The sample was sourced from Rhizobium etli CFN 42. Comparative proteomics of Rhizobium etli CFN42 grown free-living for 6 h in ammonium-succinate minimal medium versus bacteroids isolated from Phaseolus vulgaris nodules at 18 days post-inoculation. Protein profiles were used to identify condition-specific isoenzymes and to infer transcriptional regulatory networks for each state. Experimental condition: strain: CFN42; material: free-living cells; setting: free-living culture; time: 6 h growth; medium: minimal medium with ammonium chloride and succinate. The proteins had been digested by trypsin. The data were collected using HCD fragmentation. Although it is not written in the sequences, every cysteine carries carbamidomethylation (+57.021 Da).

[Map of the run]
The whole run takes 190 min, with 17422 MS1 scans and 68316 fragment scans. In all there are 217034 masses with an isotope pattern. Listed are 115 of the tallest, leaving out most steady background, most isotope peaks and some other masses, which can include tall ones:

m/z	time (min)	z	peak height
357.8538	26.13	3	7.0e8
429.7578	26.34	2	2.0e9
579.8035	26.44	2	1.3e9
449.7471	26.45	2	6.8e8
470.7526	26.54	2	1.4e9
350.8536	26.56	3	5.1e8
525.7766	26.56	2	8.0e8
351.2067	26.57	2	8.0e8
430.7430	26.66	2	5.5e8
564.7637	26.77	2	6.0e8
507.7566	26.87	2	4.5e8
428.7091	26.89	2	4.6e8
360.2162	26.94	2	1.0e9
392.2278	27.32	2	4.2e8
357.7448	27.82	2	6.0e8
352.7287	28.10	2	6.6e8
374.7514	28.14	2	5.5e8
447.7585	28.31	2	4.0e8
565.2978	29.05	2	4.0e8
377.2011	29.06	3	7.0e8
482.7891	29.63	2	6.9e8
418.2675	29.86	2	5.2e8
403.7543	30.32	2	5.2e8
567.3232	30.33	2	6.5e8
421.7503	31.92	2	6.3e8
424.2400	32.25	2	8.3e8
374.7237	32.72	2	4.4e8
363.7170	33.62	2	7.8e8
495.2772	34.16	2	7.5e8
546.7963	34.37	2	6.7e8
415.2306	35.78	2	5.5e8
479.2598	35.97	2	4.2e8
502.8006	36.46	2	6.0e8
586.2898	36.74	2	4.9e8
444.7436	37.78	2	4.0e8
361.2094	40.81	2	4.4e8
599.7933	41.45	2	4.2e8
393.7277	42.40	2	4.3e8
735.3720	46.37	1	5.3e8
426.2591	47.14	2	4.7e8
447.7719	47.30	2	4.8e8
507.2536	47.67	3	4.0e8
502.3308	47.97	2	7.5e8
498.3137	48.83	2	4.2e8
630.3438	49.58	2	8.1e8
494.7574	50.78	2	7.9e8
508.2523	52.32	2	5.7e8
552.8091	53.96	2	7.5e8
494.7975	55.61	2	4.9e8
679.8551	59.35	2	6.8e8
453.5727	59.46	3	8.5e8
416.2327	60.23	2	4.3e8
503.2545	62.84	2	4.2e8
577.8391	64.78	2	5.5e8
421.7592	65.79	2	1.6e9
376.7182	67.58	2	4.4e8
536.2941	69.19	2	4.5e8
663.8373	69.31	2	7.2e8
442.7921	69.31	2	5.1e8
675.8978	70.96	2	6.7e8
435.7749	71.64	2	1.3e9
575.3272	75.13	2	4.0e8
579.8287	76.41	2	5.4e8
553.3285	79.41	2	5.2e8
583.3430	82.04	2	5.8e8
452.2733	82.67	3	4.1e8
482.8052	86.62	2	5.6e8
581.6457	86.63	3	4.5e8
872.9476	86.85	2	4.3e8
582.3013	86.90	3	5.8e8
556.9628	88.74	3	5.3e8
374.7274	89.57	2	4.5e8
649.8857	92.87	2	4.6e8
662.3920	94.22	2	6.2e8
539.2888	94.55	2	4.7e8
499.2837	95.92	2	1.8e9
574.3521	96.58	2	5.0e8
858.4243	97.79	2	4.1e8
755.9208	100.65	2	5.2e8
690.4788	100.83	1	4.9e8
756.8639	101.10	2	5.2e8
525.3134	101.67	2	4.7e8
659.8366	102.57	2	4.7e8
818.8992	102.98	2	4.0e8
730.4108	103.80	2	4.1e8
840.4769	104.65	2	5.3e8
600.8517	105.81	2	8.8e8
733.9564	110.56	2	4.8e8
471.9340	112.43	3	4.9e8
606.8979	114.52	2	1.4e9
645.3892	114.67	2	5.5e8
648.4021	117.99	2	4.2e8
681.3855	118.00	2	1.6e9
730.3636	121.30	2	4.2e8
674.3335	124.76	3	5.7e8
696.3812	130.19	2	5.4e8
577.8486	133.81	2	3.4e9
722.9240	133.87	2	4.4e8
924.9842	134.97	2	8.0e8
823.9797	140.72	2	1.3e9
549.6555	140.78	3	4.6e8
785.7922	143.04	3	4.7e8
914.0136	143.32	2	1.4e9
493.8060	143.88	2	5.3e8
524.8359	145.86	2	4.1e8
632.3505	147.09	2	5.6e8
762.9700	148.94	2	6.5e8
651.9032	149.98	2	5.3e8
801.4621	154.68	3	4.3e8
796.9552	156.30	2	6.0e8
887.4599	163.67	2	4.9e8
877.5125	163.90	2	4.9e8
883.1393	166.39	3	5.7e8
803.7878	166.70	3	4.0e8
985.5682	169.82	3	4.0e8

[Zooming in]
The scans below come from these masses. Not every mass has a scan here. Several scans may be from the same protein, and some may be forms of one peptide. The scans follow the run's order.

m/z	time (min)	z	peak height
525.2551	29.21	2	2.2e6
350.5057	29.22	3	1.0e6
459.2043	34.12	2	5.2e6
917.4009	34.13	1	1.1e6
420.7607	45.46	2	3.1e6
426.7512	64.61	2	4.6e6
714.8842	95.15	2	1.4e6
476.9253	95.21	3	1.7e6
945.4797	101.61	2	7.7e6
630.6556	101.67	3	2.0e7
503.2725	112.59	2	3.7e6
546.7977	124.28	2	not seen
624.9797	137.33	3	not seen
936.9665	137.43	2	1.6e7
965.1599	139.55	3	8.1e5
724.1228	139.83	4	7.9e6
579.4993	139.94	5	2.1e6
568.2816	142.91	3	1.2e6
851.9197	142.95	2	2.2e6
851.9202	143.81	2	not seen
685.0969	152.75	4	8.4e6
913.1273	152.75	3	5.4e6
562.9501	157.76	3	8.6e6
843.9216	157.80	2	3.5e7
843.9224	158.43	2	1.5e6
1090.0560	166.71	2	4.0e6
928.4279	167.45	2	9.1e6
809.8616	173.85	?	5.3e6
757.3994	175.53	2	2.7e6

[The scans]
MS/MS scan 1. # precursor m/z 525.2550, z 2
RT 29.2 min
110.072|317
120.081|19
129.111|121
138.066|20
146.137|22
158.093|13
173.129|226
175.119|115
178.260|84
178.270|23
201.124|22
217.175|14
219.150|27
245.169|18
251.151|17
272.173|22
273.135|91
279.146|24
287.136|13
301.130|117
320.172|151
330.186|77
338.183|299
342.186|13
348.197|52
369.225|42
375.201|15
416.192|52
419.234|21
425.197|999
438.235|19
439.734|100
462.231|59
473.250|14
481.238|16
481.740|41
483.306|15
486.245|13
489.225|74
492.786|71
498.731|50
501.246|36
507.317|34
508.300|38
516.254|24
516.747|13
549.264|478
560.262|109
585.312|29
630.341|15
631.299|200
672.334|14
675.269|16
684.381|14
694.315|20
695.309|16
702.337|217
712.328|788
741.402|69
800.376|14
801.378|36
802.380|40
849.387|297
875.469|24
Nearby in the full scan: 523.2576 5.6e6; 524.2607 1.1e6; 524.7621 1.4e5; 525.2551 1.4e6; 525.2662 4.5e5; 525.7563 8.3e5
Assignments: 175.119 is y1 +R, 375.201 is y3 +AE, 462.231 is y4 +S, 549.264 is y5 +S, 712.328 is y6 +Y, 849.387 is y7 +H, 425.197 is y7(2+), 481.740 is y8(2+) +I, 201.124 is b2 +SI, 338.183 is b3 +H, 501.246 is b4 +Y, 158.093 is y1-17, 287.136 is y2-17, 694.315 is y6-18, 416.192 is y7-18(2+), 320.172 is b3-18, 173.129 is a2, 473.250 is a4, 516.254 is parent-18(2+), 516.747 is parent-17(2+), 251.151 is internal IH, 273.135 is internal HY-28, 301.130 is internal HY, 110.072 is immonium H
Assignment: SIHYSSAER (0.99)
Protein: Exopolysaccharide polymerization protein (pssK, Q2K5A5)

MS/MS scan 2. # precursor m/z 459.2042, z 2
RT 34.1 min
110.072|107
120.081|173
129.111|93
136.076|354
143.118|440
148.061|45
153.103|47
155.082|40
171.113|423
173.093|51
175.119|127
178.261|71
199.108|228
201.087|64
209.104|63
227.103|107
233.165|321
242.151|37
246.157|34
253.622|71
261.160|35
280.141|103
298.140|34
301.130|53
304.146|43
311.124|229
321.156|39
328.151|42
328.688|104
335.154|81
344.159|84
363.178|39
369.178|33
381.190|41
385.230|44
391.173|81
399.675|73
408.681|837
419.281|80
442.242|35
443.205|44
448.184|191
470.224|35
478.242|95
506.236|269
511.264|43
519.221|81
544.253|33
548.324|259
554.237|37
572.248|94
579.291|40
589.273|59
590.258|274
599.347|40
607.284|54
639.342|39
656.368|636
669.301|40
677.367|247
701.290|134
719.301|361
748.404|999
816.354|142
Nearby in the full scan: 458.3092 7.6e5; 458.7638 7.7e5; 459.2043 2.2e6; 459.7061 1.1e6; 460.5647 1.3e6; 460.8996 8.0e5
Assignments: 148.061 is y1 +E, 311.124 is y2 +Y, 448.184 is y3 +H, 519.221 is y4 +A, 590.258 is y5 +A, 719.301 is y6 +E, 816.354 is y7 +P, 408.681 is y7(2+), 199.108 is b2 +TP, 328.151 is b3 +E, 470.224 is b5 +AA, 607.284 is b6 +H, 304.146 is b6(2+), 572.248 is y5-18, 701.290 is y6-18, 399.675 is y7-18(2+), 589.273 is b6-18, 171.113 is a2, 579.291 is a6, 173.093 is internal EA-28, 201.087 is internal EA, 209.104 is internal AH, 227.103 is internal PE, 280.141 is internal AAH, 298.140 is internal PEA, 301.130 is internal HY, 369.178 is internal PEAA, 443.205 is internal AAHY, 506.236 is internal PEAAH, 669.301 is internal PEAAHY, 110.072 is immonium H, 136.076 is immonium Y
Assignment: TPEAAHYE (0.99)
Protein: Thymidylate kinase (tmk, Q2K893)

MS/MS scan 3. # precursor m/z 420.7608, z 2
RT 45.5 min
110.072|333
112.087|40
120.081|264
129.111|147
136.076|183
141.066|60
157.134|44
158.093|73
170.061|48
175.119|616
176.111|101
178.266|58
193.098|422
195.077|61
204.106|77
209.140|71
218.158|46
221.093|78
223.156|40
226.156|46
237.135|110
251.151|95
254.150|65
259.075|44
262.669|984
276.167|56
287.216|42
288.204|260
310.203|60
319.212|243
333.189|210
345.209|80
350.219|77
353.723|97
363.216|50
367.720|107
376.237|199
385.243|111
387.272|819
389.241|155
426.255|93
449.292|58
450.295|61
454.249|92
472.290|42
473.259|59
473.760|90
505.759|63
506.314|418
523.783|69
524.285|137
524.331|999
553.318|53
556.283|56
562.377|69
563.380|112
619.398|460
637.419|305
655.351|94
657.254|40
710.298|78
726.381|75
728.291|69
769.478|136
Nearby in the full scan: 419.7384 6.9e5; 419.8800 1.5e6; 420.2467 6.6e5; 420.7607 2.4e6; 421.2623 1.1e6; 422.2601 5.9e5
Assignments: no ion series assigned
Assignment: unassigned

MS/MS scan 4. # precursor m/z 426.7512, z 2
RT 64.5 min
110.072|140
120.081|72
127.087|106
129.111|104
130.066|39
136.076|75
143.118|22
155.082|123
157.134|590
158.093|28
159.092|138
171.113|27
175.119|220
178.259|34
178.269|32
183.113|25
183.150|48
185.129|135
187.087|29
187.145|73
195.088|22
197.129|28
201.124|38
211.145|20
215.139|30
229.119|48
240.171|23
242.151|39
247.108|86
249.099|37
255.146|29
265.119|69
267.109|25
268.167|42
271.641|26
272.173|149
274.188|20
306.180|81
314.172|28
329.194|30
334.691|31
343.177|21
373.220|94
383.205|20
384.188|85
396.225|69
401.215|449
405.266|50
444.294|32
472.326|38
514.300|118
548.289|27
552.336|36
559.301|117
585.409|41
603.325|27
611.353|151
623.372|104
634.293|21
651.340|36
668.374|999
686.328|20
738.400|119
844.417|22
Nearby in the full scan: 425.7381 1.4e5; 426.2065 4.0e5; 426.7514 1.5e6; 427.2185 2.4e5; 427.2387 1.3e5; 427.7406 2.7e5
Assignments: 175.119 is y1 +R, 401.215 is y3 +PE, 514.300 is y4 +L, 611.353 is y5 +P, 306.180 is y5(2+), 668.374 is y6 +G, 334.691 is y6(2+), 185.129 is b2 +AI, 242.151 is b3 +G, 158.093 is y1-17, 383.205 is y3-18, 384.188 is y3-17, 157.134 is a2, 127.087 is internal GP-28, 143.118 is internal IG-28, 155.082 is internal GP, 171.113 is internal IG, 183.150 is internal PL-28, 211.145 is internal PL, 268.167 is internal IGP
Assignment: AIGPLPER (0.98)
Protein: Exopolysaccharide polymerization protein (pssK, Q2K5A5)

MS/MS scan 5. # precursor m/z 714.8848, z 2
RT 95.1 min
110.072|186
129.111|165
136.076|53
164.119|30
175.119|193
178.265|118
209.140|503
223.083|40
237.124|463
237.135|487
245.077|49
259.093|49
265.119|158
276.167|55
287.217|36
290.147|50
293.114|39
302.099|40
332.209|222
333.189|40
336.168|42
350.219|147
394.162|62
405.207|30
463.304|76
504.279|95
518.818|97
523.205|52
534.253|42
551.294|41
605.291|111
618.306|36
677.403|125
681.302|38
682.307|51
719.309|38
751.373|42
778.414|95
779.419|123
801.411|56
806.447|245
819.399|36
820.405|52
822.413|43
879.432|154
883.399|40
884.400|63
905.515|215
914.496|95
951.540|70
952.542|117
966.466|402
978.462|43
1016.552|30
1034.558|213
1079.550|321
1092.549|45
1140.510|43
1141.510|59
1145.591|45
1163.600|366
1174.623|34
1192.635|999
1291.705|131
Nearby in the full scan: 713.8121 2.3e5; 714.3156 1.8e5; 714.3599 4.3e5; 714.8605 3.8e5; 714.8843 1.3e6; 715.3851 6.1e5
Assignments: 175.119 is y1 +R, 276.167 is y2 +T, 333.189 is y3 +G, 551.294 is y5 +AF, 751.373 is y7 +AE, 822.413 is y8 +A, 879.432 is y9 +G, 966.466 is y10 +S, 1079.550 is y11 +L, 1192.635 is y12 +L, 1291.705 is y13 +V, 237.135 is b2 +HV, 350.219 is b3 +L, 463.304 is b4 +L, 1174.623 is y12-18, 332.209 is b3-18, 209.140 is a2, 110.072 is immonium H
Assignment: HVLLSGAAEAFGTR (0.99)
Protein: Thymidylate kinase (tmk, Q2K893)

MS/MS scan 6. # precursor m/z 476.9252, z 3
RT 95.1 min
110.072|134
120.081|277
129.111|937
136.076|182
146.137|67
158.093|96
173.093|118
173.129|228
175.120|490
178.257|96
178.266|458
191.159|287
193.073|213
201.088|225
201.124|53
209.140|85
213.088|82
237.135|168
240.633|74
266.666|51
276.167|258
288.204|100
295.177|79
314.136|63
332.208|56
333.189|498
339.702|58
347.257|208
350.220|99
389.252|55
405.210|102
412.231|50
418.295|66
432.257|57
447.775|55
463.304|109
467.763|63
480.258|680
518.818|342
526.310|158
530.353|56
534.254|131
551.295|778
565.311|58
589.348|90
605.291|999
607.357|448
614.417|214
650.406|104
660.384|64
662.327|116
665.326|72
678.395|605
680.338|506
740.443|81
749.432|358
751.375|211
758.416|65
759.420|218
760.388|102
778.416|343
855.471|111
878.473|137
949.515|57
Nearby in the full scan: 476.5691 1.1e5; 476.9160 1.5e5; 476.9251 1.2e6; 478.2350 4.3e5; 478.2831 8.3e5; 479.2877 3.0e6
The same neutral mass as scan 5, in a different charge state and at about the same time. The peaks in common include scan 5's b2, b3, b4, y1, y2, y3, y5 and y7.
Assignments: 175.120 is y1 +R, 276.167 is y2 +T, 333.189 is y3 +G, 480.258 is y4 +F, 240.633 is y4(2+), 551.295 is y5 +A, 680.338 is y6 +E, 751.375 is y7 +A, 237.135 is b2 +HV, 350.220 is b3 +L, 463.304 is b4 +L, 607.357 is b6 +SG, 678.395 is b7 +A, 339.702 is b7(2+), 749.432 is b8 +A, 878.473 is b9 +E, 949.515 is b10 +A, 158.093 is y1-17, 662.327 is y6-18, 332.208 is b3-18, 266.666 is b5-18(2+), 589.348 is b6-18, 295.177 is b6-18(2+), 660.384 is b7-18, 209.140 is a2, 173.093 is internal AE-28, 173.129 is internal LS-28, 201.088 is internal AE, 201.124 is internal LS, 110.072 is immonium H, 120.081 is immonium F
Assignment: HVLLSGAAEAFGTR (0.99)
Protein: Thymidylate kinase (tmk, Q2K893)

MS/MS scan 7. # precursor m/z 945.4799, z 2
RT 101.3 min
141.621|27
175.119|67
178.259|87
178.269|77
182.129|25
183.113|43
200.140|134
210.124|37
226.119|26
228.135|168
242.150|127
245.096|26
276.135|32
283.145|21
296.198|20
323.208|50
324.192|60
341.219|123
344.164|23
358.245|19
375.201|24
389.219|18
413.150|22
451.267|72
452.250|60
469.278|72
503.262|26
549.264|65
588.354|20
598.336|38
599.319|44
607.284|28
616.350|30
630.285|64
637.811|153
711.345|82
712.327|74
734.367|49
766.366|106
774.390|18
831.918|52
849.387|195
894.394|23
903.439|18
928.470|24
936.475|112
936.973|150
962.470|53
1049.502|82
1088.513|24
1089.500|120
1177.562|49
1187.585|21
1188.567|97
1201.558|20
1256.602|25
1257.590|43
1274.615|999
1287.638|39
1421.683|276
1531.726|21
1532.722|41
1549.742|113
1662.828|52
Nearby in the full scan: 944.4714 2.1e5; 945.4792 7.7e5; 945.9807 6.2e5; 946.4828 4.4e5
Relative to scan 1, the neutral mass is about 840.45 Da heavier. Recurring here: scan 1's y1, y3, y5, y6 and y7.
Assignments: 175.119 is y1 +R, 375.201 is y3 +AE, 549.264 is y5 +SS, 712.327 is y6 +Y, 849.387 is y7 +H, 962.470 is y8 +I, 1049.502 is y9 +S, 1177.562 is y10 +Q, 1274.615 is y11 +P, 637.811 is y11(2+), 1421.683 is y12 +F, 711.345 is y12(2+), 1549.742 is y13 +Q, 1662.828 is y14 +I, 831.918 is y14(2+), 228.135 is b2 +QV, 341.219 is b3 +I, 469.278 is b4 +Q, 616.350 is b5 +F, 1256.602 is y11-18, 1257.590 is y11-17, 1531.726 is y13-18, 1532.722 is y13-17, 766.366 is y13-18(2+), 210.124 is b2-18, 323.208 is b3-18, 324.192 is b3-17, 451.267 is b4-18, 452.250 is b4-17, 598.336 is b5-18, 599.319 is b5-17, 200.140 is a2, 588.354 is a5, 936.475 is parent-18(2+), 936.973 is parent-17(2+), 226.119 is internal PQ, 242.150 is internal IQ, 276.135 is internal QF, 389.219 is internal IQF
Assignment: QVIQFPQSIHYSSAER (0.99)
Protein: Exopolysaccharide polymerization protein (pssK, Q2K5A5)

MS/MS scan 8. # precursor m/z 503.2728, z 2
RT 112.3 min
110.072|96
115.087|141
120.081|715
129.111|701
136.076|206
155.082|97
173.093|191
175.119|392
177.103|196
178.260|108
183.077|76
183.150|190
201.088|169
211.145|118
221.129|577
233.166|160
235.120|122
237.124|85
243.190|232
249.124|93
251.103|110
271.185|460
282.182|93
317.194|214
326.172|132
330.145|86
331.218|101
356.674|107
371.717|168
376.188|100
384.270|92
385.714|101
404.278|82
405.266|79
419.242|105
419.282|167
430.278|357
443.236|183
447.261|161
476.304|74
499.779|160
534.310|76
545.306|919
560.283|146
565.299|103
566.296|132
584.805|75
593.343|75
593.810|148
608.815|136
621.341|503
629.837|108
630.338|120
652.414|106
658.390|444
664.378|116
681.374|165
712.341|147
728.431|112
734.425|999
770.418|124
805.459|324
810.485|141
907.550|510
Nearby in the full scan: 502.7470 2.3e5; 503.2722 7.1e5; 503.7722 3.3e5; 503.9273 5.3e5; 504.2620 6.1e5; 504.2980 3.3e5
Assignments: 175.119 is y1 +R, 317.194 is y3 +AA, 430.278 is y4 +I, 545.306 is y5 +D, 658.390 is y6 +L, 805.459 is y7 +F, 201.088 is b2 +EA, 183.077 is b2-18, 330.145 is b3-18, 173.093 is a2, 376.188 is internal FLD, 120.081 is immonium F
Assignment: EAFLDIAAR (0.99)
Protein: Thymidylate kinase (tmk, Q2K893)

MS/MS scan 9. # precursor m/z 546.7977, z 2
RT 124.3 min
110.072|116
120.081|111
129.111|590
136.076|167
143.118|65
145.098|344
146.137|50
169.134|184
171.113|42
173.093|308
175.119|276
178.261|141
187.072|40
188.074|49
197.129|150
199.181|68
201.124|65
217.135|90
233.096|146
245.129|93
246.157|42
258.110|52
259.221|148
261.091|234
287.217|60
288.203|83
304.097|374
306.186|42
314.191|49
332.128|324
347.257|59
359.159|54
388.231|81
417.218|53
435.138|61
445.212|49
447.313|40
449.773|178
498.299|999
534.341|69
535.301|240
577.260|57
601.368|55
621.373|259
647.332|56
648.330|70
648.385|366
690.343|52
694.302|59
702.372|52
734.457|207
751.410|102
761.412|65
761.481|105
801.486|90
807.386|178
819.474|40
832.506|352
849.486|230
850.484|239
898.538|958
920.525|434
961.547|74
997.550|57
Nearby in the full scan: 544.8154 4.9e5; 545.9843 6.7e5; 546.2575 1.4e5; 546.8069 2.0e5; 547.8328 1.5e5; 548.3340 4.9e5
Assignments: 175.119 is y1 +R, 246.157 is y2 +A, 388.231 is y4 +AA, 535.301 is y5 +F, 648.385 is y6 +L, 832.506 is y8 +AI, 961.547 is y9 +E, 261.091 is b2 +ME, 332.128 is b3 +A, 445.212 is b4 +I, 233.096 is a2, 417.218 is a4, 120.081 is immonium F
Assignment: MEAILFAAAR (0.99)
Protein: Thymidylate kinase (tmk, Q2K893)

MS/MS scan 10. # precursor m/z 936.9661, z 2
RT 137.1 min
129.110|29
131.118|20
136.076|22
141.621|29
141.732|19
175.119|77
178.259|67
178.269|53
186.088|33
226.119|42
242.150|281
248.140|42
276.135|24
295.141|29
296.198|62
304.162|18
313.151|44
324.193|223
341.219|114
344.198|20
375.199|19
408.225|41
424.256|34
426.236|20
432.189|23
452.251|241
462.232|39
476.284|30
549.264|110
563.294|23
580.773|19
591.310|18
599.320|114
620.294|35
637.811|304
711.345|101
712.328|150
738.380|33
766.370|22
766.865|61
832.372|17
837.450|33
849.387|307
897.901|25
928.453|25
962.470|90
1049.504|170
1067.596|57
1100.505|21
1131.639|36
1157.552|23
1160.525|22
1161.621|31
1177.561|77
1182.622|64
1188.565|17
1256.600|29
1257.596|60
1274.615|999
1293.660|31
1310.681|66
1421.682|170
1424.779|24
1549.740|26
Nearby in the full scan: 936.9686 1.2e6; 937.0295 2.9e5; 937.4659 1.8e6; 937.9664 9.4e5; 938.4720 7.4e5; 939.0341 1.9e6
Against scan 7, this peptide measures about 17.03 Da lighter. The peaks in common include scan 7's y8, y9, y10, y11, y11(2+), y12, y12(2+) and y13. Moved by the same mass: scan 7's b3 to 324.193, b4 to 452.251, b5 to 599.320.
Assignments: 175.119 is y1 +R, 304.162 is y2 +E, 375.199 is y3 +A, 462.232 is y4 +S, 549.264 is y5 +S, 712.328 is y6 +Y, 849.387 is y7 +H, 962.470 is y8 +I, 1049.504 is y9 +S, 1177.561 is y10 +Q, 1274.615 is y11 +P, 637.811 is y11(2+), 1421.682 is y12 +F, 711.345 is y12(2+), 1549.740 is y13 +Q, 324.193 is b3 +(pyro)-QVI, 452.251 is b4 +Q, 599.320 is b5 +F, 1160.525 is y10-17, 580.773 is y10-17(2+), 1256.600 is y11-18, 1257.596 is y11-17, 766.370 is y13-18(2+), 766.865 is y13-17(2+), 296.198 is a3, 424.256 is a4, 928.453 is parent-17(2+), 226.119 is internal PQ, 242.150 is internal IQ, 248.140 is internal QF-28, 276.135 is internal QF, 295.141 is internal PQS-18, 313.151 is internal PQS, 341.219 is internal VIQ, 426.236 is internal PQSI, 563.294 is internal PQSIH, 136.076 is immonium Y
Assignment: (pyro)-QVIQFPQSIHYSSAER (0.99)
Protein: Exopolysaccharide polymerization protein (pssK, Q2K5A5)

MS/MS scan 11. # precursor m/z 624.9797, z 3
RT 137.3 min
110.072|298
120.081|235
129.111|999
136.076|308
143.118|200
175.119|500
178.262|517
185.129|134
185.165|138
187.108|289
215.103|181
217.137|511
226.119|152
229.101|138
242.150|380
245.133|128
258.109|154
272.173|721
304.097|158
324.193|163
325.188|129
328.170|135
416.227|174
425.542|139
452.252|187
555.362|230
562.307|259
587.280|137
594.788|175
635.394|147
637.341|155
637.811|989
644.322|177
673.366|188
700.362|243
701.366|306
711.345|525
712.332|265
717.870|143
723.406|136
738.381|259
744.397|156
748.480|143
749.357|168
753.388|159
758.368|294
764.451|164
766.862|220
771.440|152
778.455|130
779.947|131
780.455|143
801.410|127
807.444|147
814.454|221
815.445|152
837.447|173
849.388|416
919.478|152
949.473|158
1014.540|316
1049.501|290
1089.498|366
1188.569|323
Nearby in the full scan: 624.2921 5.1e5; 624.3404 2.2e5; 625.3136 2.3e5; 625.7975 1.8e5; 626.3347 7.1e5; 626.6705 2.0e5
The same neutral mass as scan 10, at another charge and at about the same time. The peaks in common include that scan's b3, b4, y1, y6, y7, y9, y11(2+) and y12(2+).
Assignments: 175.119 is y1 +R, 712.332 is y6, 849.388 is y7 +H, 1049.501 is y9 +SI, 637.811 is y11(2+) +PQ, 711.345 is y12(2+) +F, 324.193 is b3 +(pyro)-QVI, 452.252 is b4 +Q, 766.862 is y13-17(2+), 110.072 is immonium H, 120.081 is immonium F, 136.076 is immonium Y
Assignment: (pyro)-QVIQFPQSIHYSSAER (0.90)
Protein: Exopolysaccharide polymerization protein (pssK, Q2K5A5)

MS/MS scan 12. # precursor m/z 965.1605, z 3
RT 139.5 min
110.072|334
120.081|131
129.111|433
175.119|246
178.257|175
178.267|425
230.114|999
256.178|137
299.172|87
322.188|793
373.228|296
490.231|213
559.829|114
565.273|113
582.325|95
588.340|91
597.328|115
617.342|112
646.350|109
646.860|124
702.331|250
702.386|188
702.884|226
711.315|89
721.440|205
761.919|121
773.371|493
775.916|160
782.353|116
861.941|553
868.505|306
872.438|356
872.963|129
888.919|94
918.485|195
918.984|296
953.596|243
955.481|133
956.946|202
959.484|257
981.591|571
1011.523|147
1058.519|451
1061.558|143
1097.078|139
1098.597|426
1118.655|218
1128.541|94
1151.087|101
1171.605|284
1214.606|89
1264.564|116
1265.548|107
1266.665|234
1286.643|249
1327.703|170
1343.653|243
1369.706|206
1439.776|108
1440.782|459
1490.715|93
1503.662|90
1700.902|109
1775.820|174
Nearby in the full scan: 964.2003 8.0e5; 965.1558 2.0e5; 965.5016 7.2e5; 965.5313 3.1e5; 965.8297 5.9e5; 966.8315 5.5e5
Assignments: 175.119 is y1 +R, 322.188 is y2 +F, 565.273 is y4 +QD, 702.331 is y5 +H, 773.371 is y6 +A, 872.438 is y7 +V, 1058.519 is y8 +W, 1171.605 is y9 +I, 1343.653 is y11 +GD, 1490.715 is y12 +F, 1775.820 is y16, 956.946 is y17(2+) +H, 256.178 is b2 +RV, 721.440 is b7, 868.505 is b8 +F, 981.591 is b9 +I, 1118.655 is b10 +H, 559.829 is b10(2+), 588.340 is b11(2+) +G, 702.386 is b14(2+) +GGN, 775.916 is b15(2+) +F, 861.941 is b17(2+) +GD, 918.485 is b18(2+) +I, 1011.523 is b19(2+) +W, 953.596 is a9, 959.484 is parent-17(3+), 110.072 is immonium H, 120.081 is immonium F, 702.884 is b14(2+) isotope, 918.984 is b18(2+) isotope
Assignment: RVPTGPIFIHGGGNFGDIWVAHQDFR (0.99)
Protein: Exopolysaccharide polymerization protein (pssK, Q2K5A5)

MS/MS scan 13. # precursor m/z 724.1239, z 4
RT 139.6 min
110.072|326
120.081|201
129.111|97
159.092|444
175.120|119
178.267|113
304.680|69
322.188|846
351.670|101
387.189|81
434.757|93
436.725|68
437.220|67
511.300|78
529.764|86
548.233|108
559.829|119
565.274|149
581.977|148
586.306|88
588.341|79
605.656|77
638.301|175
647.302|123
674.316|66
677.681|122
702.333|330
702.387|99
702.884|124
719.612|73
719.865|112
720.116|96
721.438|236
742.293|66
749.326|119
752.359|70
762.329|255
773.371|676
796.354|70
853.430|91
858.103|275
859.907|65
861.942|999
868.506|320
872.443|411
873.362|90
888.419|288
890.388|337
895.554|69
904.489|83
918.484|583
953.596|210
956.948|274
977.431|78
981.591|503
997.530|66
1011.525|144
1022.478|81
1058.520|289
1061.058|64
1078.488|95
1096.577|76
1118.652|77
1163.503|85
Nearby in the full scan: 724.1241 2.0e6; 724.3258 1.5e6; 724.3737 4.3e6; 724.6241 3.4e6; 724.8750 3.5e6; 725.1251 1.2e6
The same neutral mass as scan 12, in a different charge state and at about the same time. The peaks in common include scan 12's y1, y2, y4, y5, y6, y7, y8 and y17(2+).
Assignments: 175.120 is y1 +R, 322.188 is y2 +F, 437.220 is y3 +D, 565.274 is y4 +Q, 702.333 is y5 +H, 351.670 is y5(2+), 773.371 is y6 +A, 387.189 is y6(2+), 872.443 is y7 +V, 436.725 is y7(2+), 1058.520 is y8 +W, 529.764 is y8(2+), 586.306 is y9(2+) +I, 859.907 is y15(2+), 888.419 is y16(2+) +G, 956.948 is y17(2+) +H, 638.301 is y17(3+), 511.300 is b5, 304.680 is b6(2+) +P, 721.438 is b7 +I, 868.506 is b8 +F, 434.757 is b8(2+), 981.591 is b9 +I, 1118.652 is b10 +H, 559.829 is b10(2+), 588.341 is b11(2+) +G, 702.387 is b14(2+) +GGN, 861.942 is b17(2+) +FGD, 918.484 is b18(2+) +I, 1011.525 is b19(2+) +W, 1061.058 is b20(2+) +V, 1096.577 is b21(2+) +A, 858.103 is b24(3+) +HQD, 853.430 is b17-17(2+), 953.596 is a9, 719.865 is parent-17(4+), 110.072 is immonium H, 120.081 is immonium F, 159.092 is immonium W, 702.884 is b14(2+) isotope, 720.116 is parent-17(4+) isotope
Assignment: RVPTGPIFIHGGGNFGDIWVAHQDFR (0.99)
Protein: Exopolysaccharide polymerization protein (pssK, Q2K5A5)

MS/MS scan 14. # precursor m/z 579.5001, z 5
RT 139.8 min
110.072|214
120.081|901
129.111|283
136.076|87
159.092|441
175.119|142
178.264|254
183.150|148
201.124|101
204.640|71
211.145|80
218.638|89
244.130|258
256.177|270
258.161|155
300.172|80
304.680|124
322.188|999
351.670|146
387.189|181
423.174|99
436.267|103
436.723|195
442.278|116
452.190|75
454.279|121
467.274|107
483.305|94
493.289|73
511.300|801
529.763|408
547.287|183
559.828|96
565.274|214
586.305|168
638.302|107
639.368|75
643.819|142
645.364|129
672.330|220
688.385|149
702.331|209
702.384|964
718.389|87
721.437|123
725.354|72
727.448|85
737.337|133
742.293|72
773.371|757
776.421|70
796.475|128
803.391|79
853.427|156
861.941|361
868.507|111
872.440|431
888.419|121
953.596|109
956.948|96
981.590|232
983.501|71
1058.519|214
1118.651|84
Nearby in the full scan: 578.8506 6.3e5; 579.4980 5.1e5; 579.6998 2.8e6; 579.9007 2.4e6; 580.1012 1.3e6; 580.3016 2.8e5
The same neutral mass as scan 13, in a different charge state and at about the same time. Shared peaks include scan 13's y7, y7(2+), y8, y8(2+), y9(2+), y16(2+), y17(2+) and y17(3+).
Assignments: 175.119 is y1 +R, 322.188 is y2 +F, 565.274 is y4 +QD, 702.331 is y5 +H, 351.670 is y5(2+), 773.371 is y6 +A, 387.189 is y6(2+), 872.440 is y7 +V, 436.723 is y7(2+), 1058.519 is y8 +W, 529.763 is y8(2+), 586.305 is y9(2+) +I, 643.819 is y10(2+) +D, 672.330 is y11(2+) +G, 888.419 is y16(2+), 956.948 is y17(2+) +H, 638.302 is y17(3+), 256.177 is b2 +RV, 454.279 is b4 +PT, 511.300 is b5 +G, 304.680 is b6(2+) +P, 721.437 is b7 +I, 868.507 is b8 +F, 981.590 is b9 +I, 1118.651 is b10 +H, 559.828 is b10(2+), 645.364 is b13(2+) +GGG, 702.384 is b14(2+) +N, 861.941 is b17(2+) +FGD, 436.267 is b4-18, 218.638 is b4-18(2+), 493.289 is b5-18, 853.427 is b17-17(2+), 483.305 is a5, 953.596 is a9, 183.150 is internal PI-28, 211.145 is internal PI, 300.172 is internal IW, 452.190 is internal AHQD, 110.072 is immonium H, 120.081 is immonium F, 159.092 is immonium W
Assignment: RVPTGPIFIHGGGNFGDIWVAHQDFR (0.99)
Protein: Exopolysaccharide polymerization protein (pssK, Q2K5A5)

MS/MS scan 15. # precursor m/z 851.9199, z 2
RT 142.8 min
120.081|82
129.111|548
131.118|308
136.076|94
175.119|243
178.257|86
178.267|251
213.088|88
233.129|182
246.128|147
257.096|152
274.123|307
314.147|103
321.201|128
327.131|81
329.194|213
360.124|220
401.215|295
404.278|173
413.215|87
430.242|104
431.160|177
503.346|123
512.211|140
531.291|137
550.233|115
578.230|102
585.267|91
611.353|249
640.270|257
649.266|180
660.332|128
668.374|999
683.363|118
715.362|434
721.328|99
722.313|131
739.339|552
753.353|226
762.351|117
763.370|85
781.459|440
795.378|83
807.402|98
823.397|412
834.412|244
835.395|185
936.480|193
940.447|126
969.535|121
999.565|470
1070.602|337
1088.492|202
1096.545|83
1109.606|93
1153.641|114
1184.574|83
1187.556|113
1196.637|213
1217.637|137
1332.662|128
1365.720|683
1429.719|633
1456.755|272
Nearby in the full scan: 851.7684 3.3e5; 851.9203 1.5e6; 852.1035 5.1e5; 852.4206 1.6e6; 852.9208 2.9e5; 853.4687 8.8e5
Relative to scan 4, this peptide measures about 850.34 Da heavier. The peaks in common include scan 4's y1, y3, y5 and y6.
Assignments: 175.119 is y1 +R, 401.215 is y3 +PE, 611.353 is y5 +PL, 668.374 is y6 +G, 781.459 is y7 +I, 999.565 is y9 +FA, 1070.602 is y10 +A, 1217.637 is y11 +M(ox), 1332.662 is y12 +D, 1429.719 is y13 +P, 715.362 is y13(2+), 795.378 is y14(2+) +C, 274.123 is b2 +LC, 1153.641 is y11-64, 1365.720 is y13-64, 683.363 is y13-64(2+), 246.128 is a2, 360.124 is internal PDM(ox), 431.160 is internal PDM(ox)A, 578.230 is internal PDM(ox)AF, 649.266 is internal PDM(ox)AFA, 120.081 is immonium F
Assignment: LCPDM(ox)AFAIGPLPER (0.99)
Protein: Exopolysaccharide polymerization protein (pssK, Q2K5A5)

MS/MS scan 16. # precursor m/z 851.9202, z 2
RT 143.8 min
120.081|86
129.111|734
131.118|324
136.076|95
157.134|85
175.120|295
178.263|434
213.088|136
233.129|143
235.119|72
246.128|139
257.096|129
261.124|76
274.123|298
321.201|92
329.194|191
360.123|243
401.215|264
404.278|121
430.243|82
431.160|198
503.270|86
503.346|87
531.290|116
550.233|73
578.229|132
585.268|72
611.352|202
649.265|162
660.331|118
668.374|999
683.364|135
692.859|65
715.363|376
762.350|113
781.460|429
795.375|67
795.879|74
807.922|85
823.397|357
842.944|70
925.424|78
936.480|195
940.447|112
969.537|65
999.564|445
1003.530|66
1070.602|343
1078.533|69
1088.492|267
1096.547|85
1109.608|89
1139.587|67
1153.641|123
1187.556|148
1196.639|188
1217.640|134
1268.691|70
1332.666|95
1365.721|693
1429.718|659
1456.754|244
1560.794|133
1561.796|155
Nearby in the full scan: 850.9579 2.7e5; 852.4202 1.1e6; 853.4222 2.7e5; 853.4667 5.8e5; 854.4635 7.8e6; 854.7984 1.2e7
The same precursor as scan 15. The peaks in common include that scan's y7, y9, y10, y11, y12, y13, y13(2+) and y14(2+).
Assignments: 175.120 is y1 +R, 401.215 is y3 +PE, 611.352 is y5 +PL, 668.374 is y6 +G, 781.460 is y7 +I, 999.564 is y9 +FA, 1070.602 is y10 +A, 1217.640 is y11 +M(ox), 1332.666 is y12 +D, 1429.718 is y13 +P, 715.363 is y13(2+), 795.375 is y14(2+) +C, 274.123 is b2 +LC, 1153.641 is y11-64, 1365.721 is y13-64, 683.364 is y13-64(2+), 246.128 is a2, 360.123 is internal PDM(ox), 431.160 is internal PDM(ox)A, 578.229 is internal PDM(ox)AF, 649.265 is internal PDM(ox)AFA, 120.081 is immonium F, 795.879 is y14(2+) isotope
Assignment: LCPDM(ox)AFAIGPLPER (0.99)
Protein: Exopolysaccharide polymerization protein (pssK, Q2K5A5)

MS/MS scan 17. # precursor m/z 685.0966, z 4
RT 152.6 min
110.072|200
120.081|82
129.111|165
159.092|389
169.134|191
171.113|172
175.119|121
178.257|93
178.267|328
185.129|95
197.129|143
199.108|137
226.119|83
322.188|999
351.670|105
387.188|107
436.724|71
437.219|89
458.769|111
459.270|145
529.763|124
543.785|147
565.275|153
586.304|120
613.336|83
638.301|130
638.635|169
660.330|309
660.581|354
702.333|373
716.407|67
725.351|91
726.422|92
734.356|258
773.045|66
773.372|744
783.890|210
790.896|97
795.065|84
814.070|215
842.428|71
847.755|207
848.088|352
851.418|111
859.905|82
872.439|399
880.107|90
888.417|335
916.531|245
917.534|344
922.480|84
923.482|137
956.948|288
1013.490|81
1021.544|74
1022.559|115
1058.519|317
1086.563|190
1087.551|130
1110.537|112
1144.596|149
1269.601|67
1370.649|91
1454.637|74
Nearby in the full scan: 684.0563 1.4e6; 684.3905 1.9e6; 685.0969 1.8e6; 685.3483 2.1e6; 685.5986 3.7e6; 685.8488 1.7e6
Relative to scan 12, this peptide measures about 156.10 Da lighter. Recurring here: scan 12's y1, y2, y4, y5, y6, y7, y8 and y17(2+). Moved by the same mass, divided by the ion's charge: scan 12's b17(2+) to 783.890 (b16(2+) here).
Assignments: 175.119 is y1 +R, 322.188 is y2 +F, 437.219 is y3 +D, 565.275 is y4 +Q, 702.333 is y5 +H, 351.670 is y5(2+), 773.372 is y6 +A, 387.188 is y6(2+), 872.439 is y7 +V, 436.724 is y7(2+), 1058.519 is y8 +W, 529.763 is y8(2+), 586.304 is y9(2+) +I, 859.905 is y15(2+), 888.417 is y16(2+) +G, 956.948 is y17(2+) +H, 638.301 is y17(3+), 1013.490 is y18(2+) +I, 795.065 is y21(3+) +PIF, 814.070 is y22(3+) +G, 847.755 is y23(3+) +T, 880.107 is y24(3+) +P, 660.330 is y24(4+), 197.129 is b2 +VP, 783.890 is b16(2+), 1269.601 is y10-17, 169.134 is a2, 171.113 is internal VA, 199.108 is internal PT, 613.336 is internal PTGPIF, 110.072 is immonium H, 120.081 is immonium F, 159.092 is immonium W, 638.635 is y17(3+) isotope, 660.581 is y24(4+) isotope, 848.088 is y23(3+) isotope
Assignment: VPTGPIFIHGGGNFGDIWVAHQDFR (0.99)
Protein: Exopolysaccharide polymerization protein (pssK, Q2K5A5)

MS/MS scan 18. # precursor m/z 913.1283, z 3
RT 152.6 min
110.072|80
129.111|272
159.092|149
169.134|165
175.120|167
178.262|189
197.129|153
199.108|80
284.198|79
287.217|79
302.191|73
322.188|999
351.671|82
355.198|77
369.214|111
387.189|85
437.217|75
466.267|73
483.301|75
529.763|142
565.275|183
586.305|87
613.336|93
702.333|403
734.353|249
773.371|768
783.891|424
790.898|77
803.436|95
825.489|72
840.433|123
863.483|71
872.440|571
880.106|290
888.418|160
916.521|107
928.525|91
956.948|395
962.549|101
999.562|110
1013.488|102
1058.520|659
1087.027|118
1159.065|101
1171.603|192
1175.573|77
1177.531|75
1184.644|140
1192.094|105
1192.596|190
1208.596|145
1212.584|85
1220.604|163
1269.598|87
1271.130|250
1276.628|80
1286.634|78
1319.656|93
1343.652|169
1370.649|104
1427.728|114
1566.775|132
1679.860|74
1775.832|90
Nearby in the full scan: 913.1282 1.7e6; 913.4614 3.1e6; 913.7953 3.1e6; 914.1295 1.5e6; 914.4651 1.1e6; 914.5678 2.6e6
Same neutral mass as scan 17, in a different charge state and at about the same time. Recurring here: that scan's y7, y8, y8(2+), y9(2+), y16(2+), y17(2+), y18(2+) and y24(3+).
Assignments: 175.120 is y1 +R, 322.188 is y2 +F, 437.217 is y3 +D, 565.275 is y4 +Q, 702.333 is y5 +H, 351.671 is y5(2+), 773.371 is y6 +A, 387.189 is y6(2+), 872.440 is y7 +V, 1058.520 is y8 +W, 529.763 is y8(2+), 1171.603 is y9 +I, 586.305 is y9(2+), 1286.634 is y10 +D, 1343.652 is y11 +G, 1775.832 is y16, 888.418 is y16(2+), 956.948 is y17(2+) +H, 1013.488 is y18(2+) +I, 1087.027 is y19(2+) +F, 1192.094 is y21(2+) +PI, 1220.604 is y22(2+) +G, 1271.130 is y23(2+) +T, 1319.656 is y24(2+) +P, 880.106 is y24(3+), 197.129 is b2 +VP, 355.198 is b4 +TG, 825.489 is b8, 962.549 is b9 +H, 1566.775 is b16, 783.891 is b16(2+), 1679.860 is b17 +I, 840.433 is b17(2+), 1208.596 is b23(2+), 1269.598 is y10-17, 169.134 is a2, 199.108 is internal PT, 369.214 is internal TGPI, 466.267 is internal PTGPI, 613.336 is internal PTGPIF, 110.072 is immonium H, 159.092 is immonium W, 1192.596 is y21(2+) isotope
Assignment: VPTGPIFIHGGGNFGDIWVAHQDFR (0.99)
Protein: Exopolysaccharide polymerization protein (pssK, Q2K5A5)

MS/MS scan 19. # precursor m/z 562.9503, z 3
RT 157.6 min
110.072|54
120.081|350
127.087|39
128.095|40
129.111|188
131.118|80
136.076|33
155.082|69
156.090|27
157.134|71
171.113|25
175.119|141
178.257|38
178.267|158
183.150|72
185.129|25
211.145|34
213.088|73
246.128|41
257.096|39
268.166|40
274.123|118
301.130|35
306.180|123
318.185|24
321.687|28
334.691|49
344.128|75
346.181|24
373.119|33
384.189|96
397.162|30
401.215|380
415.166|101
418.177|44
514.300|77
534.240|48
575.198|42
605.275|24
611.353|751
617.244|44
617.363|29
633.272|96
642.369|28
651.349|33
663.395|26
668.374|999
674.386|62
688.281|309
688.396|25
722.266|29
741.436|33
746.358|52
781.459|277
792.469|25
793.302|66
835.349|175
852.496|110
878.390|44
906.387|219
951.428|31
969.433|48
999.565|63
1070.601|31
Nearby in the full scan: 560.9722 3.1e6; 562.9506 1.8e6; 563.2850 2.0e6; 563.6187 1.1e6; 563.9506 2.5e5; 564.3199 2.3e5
Against scan 15, this peptide measures about 16.00 Da lighter. The peaks in common include that scan's b2, y1, y3, y5, y6, y7, y9 and y10.
Assignments: 175.119 is y1 +R, 401.215 is y3 +PE, 514.300 is y4 +L, 611.353 is y5 +P, 306.180 is y5(2+), 668.374 is y6 +G, 334.691 is y6(2+), 781.459 is y7 +I, 852.496 is y8 +A, 999.565 is y9 +F, 1070.601 is y10 +A, 274.123 is b2 +LC, 617.244 is b5 +PDM, 688.281 is b6 +A, 835.349 is b7 +F, 906.387 is b8 +A, 384.189 is y3-17, 651.349 is y6-17, 246.128 is a2, 878.390 is a8, 127.087 is internal GP-28, 155.082 is internal GP, 157.134 is internal AI-28, 171.113 is internal IG, 183.150 is internal PL-28, 185.129 is internal AI, 211.145 is internal PL, 213.088 is internal PD, 268.166 is internal IGP, 344.128 is internal PDM, 373.119 is internal CPD, 415.166 is internal PDMA, 633.272 is internal PDMAFA, 120.081 is immonium F
Assignment: LCPDMAFAIGPLPER (0.99)
Protein: Exopolysaccharide polymerization protein (pssK, Q2K5A5)

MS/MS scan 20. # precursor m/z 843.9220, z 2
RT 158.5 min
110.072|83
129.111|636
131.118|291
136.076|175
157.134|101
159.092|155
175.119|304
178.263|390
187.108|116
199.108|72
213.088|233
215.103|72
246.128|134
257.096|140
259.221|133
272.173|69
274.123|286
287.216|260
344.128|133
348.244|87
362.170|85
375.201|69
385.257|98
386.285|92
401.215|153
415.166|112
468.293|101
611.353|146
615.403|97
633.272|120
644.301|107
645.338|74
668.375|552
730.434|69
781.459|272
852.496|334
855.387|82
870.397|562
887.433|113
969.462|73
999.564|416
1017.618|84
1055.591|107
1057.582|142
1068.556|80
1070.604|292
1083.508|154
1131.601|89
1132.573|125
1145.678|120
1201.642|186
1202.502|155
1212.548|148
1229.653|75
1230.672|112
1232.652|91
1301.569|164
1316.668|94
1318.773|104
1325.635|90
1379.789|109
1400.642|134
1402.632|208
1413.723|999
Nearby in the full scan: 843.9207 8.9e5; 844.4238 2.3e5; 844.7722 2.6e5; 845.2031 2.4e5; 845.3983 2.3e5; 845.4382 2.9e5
The same neutral mass as scan 19, at another charge. Shared peaks include that scan's y1, y3, y5, y6, y7, y8, y9 and y10.
Assignments: 175.119 is y1 +R, 401.215 is y3 +PE, 611.353 is y5 +PL, 668.375 is y6 +G, 781.459 is y7 +I, 852.496 is y8 +A, 999.564 is y9 +F, 1070.604 is y10 +A, 1201.642 is y11 +M, 1316.668 is y12 +D, 1413.723 is y13 +P, 274.123 is b2 +LC, 246.128 is a2, 344.128 is internal PDM, 415.166 is internal PDMA, 633.272 is internal PDMAFA
Assignment: LCPDMAFAIGPLPER (0.99)
Protein: Exopolysaccharide polymerization protein (pssK, Q2K5A5)

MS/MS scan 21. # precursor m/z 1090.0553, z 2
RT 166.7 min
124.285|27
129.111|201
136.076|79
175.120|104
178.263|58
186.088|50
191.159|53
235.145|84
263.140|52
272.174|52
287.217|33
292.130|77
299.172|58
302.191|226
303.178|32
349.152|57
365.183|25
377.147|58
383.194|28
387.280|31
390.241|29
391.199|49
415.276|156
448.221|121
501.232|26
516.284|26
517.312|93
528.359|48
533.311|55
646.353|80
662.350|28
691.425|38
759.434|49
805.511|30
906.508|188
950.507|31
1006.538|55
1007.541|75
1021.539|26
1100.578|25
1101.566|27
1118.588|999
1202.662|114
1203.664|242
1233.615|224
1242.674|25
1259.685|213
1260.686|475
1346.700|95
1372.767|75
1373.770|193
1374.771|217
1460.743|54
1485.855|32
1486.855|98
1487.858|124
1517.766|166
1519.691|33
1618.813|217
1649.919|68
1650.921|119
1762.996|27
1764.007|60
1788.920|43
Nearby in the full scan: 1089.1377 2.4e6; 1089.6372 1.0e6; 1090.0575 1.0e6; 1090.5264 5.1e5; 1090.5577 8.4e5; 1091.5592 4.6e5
Assignments: 175.120 is y1 +R, 303.178 is y2 +Q, 517.312 is y4 +TL, 646.353 is y5 +E, 759.434 is y6 +I, 906.508 is y7 +F, 1021.539 is y8 +D, 1118.588 is y9 +P, 1233.615 is y10 +D, 1346.700 is y11 +L, 1460.743 is y12 +N, 1517.766 is y13 +G, 1618.813 is y14 +T, 1788.920 is y16 +GI, 263.140 is b2 +VY, 391.199 is b3 +Q, 448.221 is b4 +G, 662.350 is b6 +IT, 1100.578 is y9-18, 1101.566 is y9-17, 235.145 is a2, 186.088 is internal QG, 292.130 is internal YQ, 299.172 is internal QGI, 349.152 is internal YQG, 136.076 is immonium Y
Assignment: VYQGITGNLDPDFIETLQR (0.99)
Protein: Thymidylate kinase (tmk, Q2K893)

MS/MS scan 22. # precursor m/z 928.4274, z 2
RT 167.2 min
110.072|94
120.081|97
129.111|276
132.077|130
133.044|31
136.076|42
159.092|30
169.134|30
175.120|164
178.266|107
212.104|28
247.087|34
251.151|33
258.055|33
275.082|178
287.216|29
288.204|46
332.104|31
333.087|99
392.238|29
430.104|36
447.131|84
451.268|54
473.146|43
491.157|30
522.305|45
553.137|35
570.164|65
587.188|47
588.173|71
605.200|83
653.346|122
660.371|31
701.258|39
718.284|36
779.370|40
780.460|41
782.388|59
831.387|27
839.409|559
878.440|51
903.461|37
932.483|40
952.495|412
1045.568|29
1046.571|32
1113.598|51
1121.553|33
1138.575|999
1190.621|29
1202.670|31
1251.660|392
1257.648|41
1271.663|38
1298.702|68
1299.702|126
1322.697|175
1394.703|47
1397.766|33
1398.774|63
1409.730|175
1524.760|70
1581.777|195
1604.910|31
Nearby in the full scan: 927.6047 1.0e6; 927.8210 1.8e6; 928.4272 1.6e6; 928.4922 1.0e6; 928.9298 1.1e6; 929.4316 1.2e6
Assignments: 175.120 is y1 +R, 288.204 is y2 +L, 451.268 is y3 +Y, 522.305 is y4 +A, 653.346 is y5 +M, 782.388 is y6 +E, 839.409 is y7 +G, 952.495 is y8 +L, 1138.575 is y9 +W, 1251.660 is y10 +I, 1322.697 is y11 +A, 1409.730 is y12 +S, 1524.760 is y13 +D, 1581.777 is y14 +G, 275.082 is b2 +NC, 332.104 is b3 +G, 447.131 is b4 +D, 605.200 is b6 +SA, 718.284 is b7 +I, 1121.553 is y9-17, 258.055 is b2-17, 430.104 is b4-17, 587.188 is b6-18, 588.173 is b6-17, 701.258 is b7-17, 247.087 is a2, 333.087 is internal CGD, 133.044 is immonium C(cam), 136.076 is immonium Y, 159.092 is immonium W
Assignment: NCGDSAIWLGEMAYLR (0.99)
Protein: Exopolysaccharide polymerization protein (pssK, Q2K5A5)

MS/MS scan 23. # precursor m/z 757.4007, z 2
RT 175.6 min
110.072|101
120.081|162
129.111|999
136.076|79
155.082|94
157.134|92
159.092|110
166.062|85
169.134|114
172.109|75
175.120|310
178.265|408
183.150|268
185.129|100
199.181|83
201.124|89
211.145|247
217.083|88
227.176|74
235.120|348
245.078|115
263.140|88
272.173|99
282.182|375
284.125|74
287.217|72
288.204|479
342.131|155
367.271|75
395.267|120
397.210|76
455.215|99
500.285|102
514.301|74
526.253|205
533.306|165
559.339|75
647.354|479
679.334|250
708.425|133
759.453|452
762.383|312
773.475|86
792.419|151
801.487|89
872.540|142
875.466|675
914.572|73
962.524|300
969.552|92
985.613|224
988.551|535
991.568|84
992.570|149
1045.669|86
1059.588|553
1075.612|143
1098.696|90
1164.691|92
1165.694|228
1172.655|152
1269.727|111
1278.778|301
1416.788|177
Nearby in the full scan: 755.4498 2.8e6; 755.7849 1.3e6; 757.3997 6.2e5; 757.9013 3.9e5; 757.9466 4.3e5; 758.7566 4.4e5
Assignments: 175.120 is y1 +R, 288.204 is y2 +I, 500.285 is y4 +PD, 647.354 is y5 +F, 762.383 is y6 +D, 875.466 is y7 +L, 988.551 is y8 +I, 1059.588 is y9 +A, 1269.727 is y11 +PL, 245.078 is b2 +DE, 342.131 is b3 +P, 455.215 is b4 +L, 526.253 is b5 +A, 217.083 is a2, 282.182 is internal PLA, 395.267 is internal PLAI, 120.081 is immonium F
Assignment: DEPLAILDFPDIR (0.99)
Protein: Exopolysaccharide polymerization protein (pssK, Q2K5A5)

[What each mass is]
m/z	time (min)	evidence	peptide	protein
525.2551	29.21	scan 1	SIHYSSAER	pssK
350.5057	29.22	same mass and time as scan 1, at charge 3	SIHYSSAER	pssK
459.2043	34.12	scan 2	TPEAAHYE	tmk
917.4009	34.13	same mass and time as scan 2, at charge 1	TPEAAHYE	tmk
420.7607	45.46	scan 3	unassigned	-
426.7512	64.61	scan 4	AIGPLPER	pssK
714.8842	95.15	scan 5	HVLLSGAAEAFGTR	tmk
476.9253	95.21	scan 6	HVLLSGAAEAFGTR	tmk
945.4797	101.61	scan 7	QVIQFPQSIHYSSAER	pssK
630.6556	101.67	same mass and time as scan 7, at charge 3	QVIQFPQSIHYSSAER	pssK
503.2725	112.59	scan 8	EAFLDIAAR	tmk
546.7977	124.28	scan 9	MEAILFAAAR	tmk
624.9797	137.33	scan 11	(pyro)-QVIQFPQSIHYSSAER	pssK
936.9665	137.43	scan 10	(pyro)-QVIQFPQSIHYSSAER	pssK
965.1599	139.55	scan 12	RVPTGPIFIHGGGNFGDIWVAHQDFR	pssK
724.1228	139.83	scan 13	RVPTGPIFIHGGGNFGDIWVAHQDFR	pssK
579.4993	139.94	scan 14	RVPTGPIFIHGGGNFGDIWVAHQDFR	pssK
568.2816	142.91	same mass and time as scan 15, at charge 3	LCPDM(ox)AFAIGPLPER	pssK
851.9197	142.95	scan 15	LCPDM(ox)AFAIGPLPER	pssK
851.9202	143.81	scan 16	LCPDM(ox)AFAIGPLPER	pssK
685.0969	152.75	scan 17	VPTGPIFIHGGGNFGDIWVAHQDFR	pssK
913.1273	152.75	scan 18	VPTGPIFIHGGGNFGDIWVAHQDFR	pssK
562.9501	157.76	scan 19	LCPDMAFAIGPLPER	pssK
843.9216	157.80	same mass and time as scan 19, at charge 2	LCPDMAFAIGPLPER	pssK
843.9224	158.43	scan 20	LCPDMAFAIGPLPER	pssK
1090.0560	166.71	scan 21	VYQGITGNLDPDFIETLQR	tmk
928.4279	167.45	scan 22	NCGDSAIWLGEMAYLR	pssK
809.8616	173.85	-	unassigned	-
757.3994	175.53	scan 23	DEPLAILDFPDIR	pssK

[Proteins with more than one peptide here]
- Scans 1, 4, 7, 10, 11, 12, 13, 14, 15, 16, 17, 18, 19, 20, 22 and 23: 8 peptides of Exopolysaccharide polymerization protein (pssK, Q2K5A5). These scans cover residues 28-56, 80-105, 116-131 and 168-182 of its 343 residues.
- Scans 2, 5, 6, 8, 9 and 21: 5 peptides of Thymidylate kinase (tmk, Q2K893). These scans cover residues 64-87, 116-134, 184-192 and 229-236 of its 236 residues.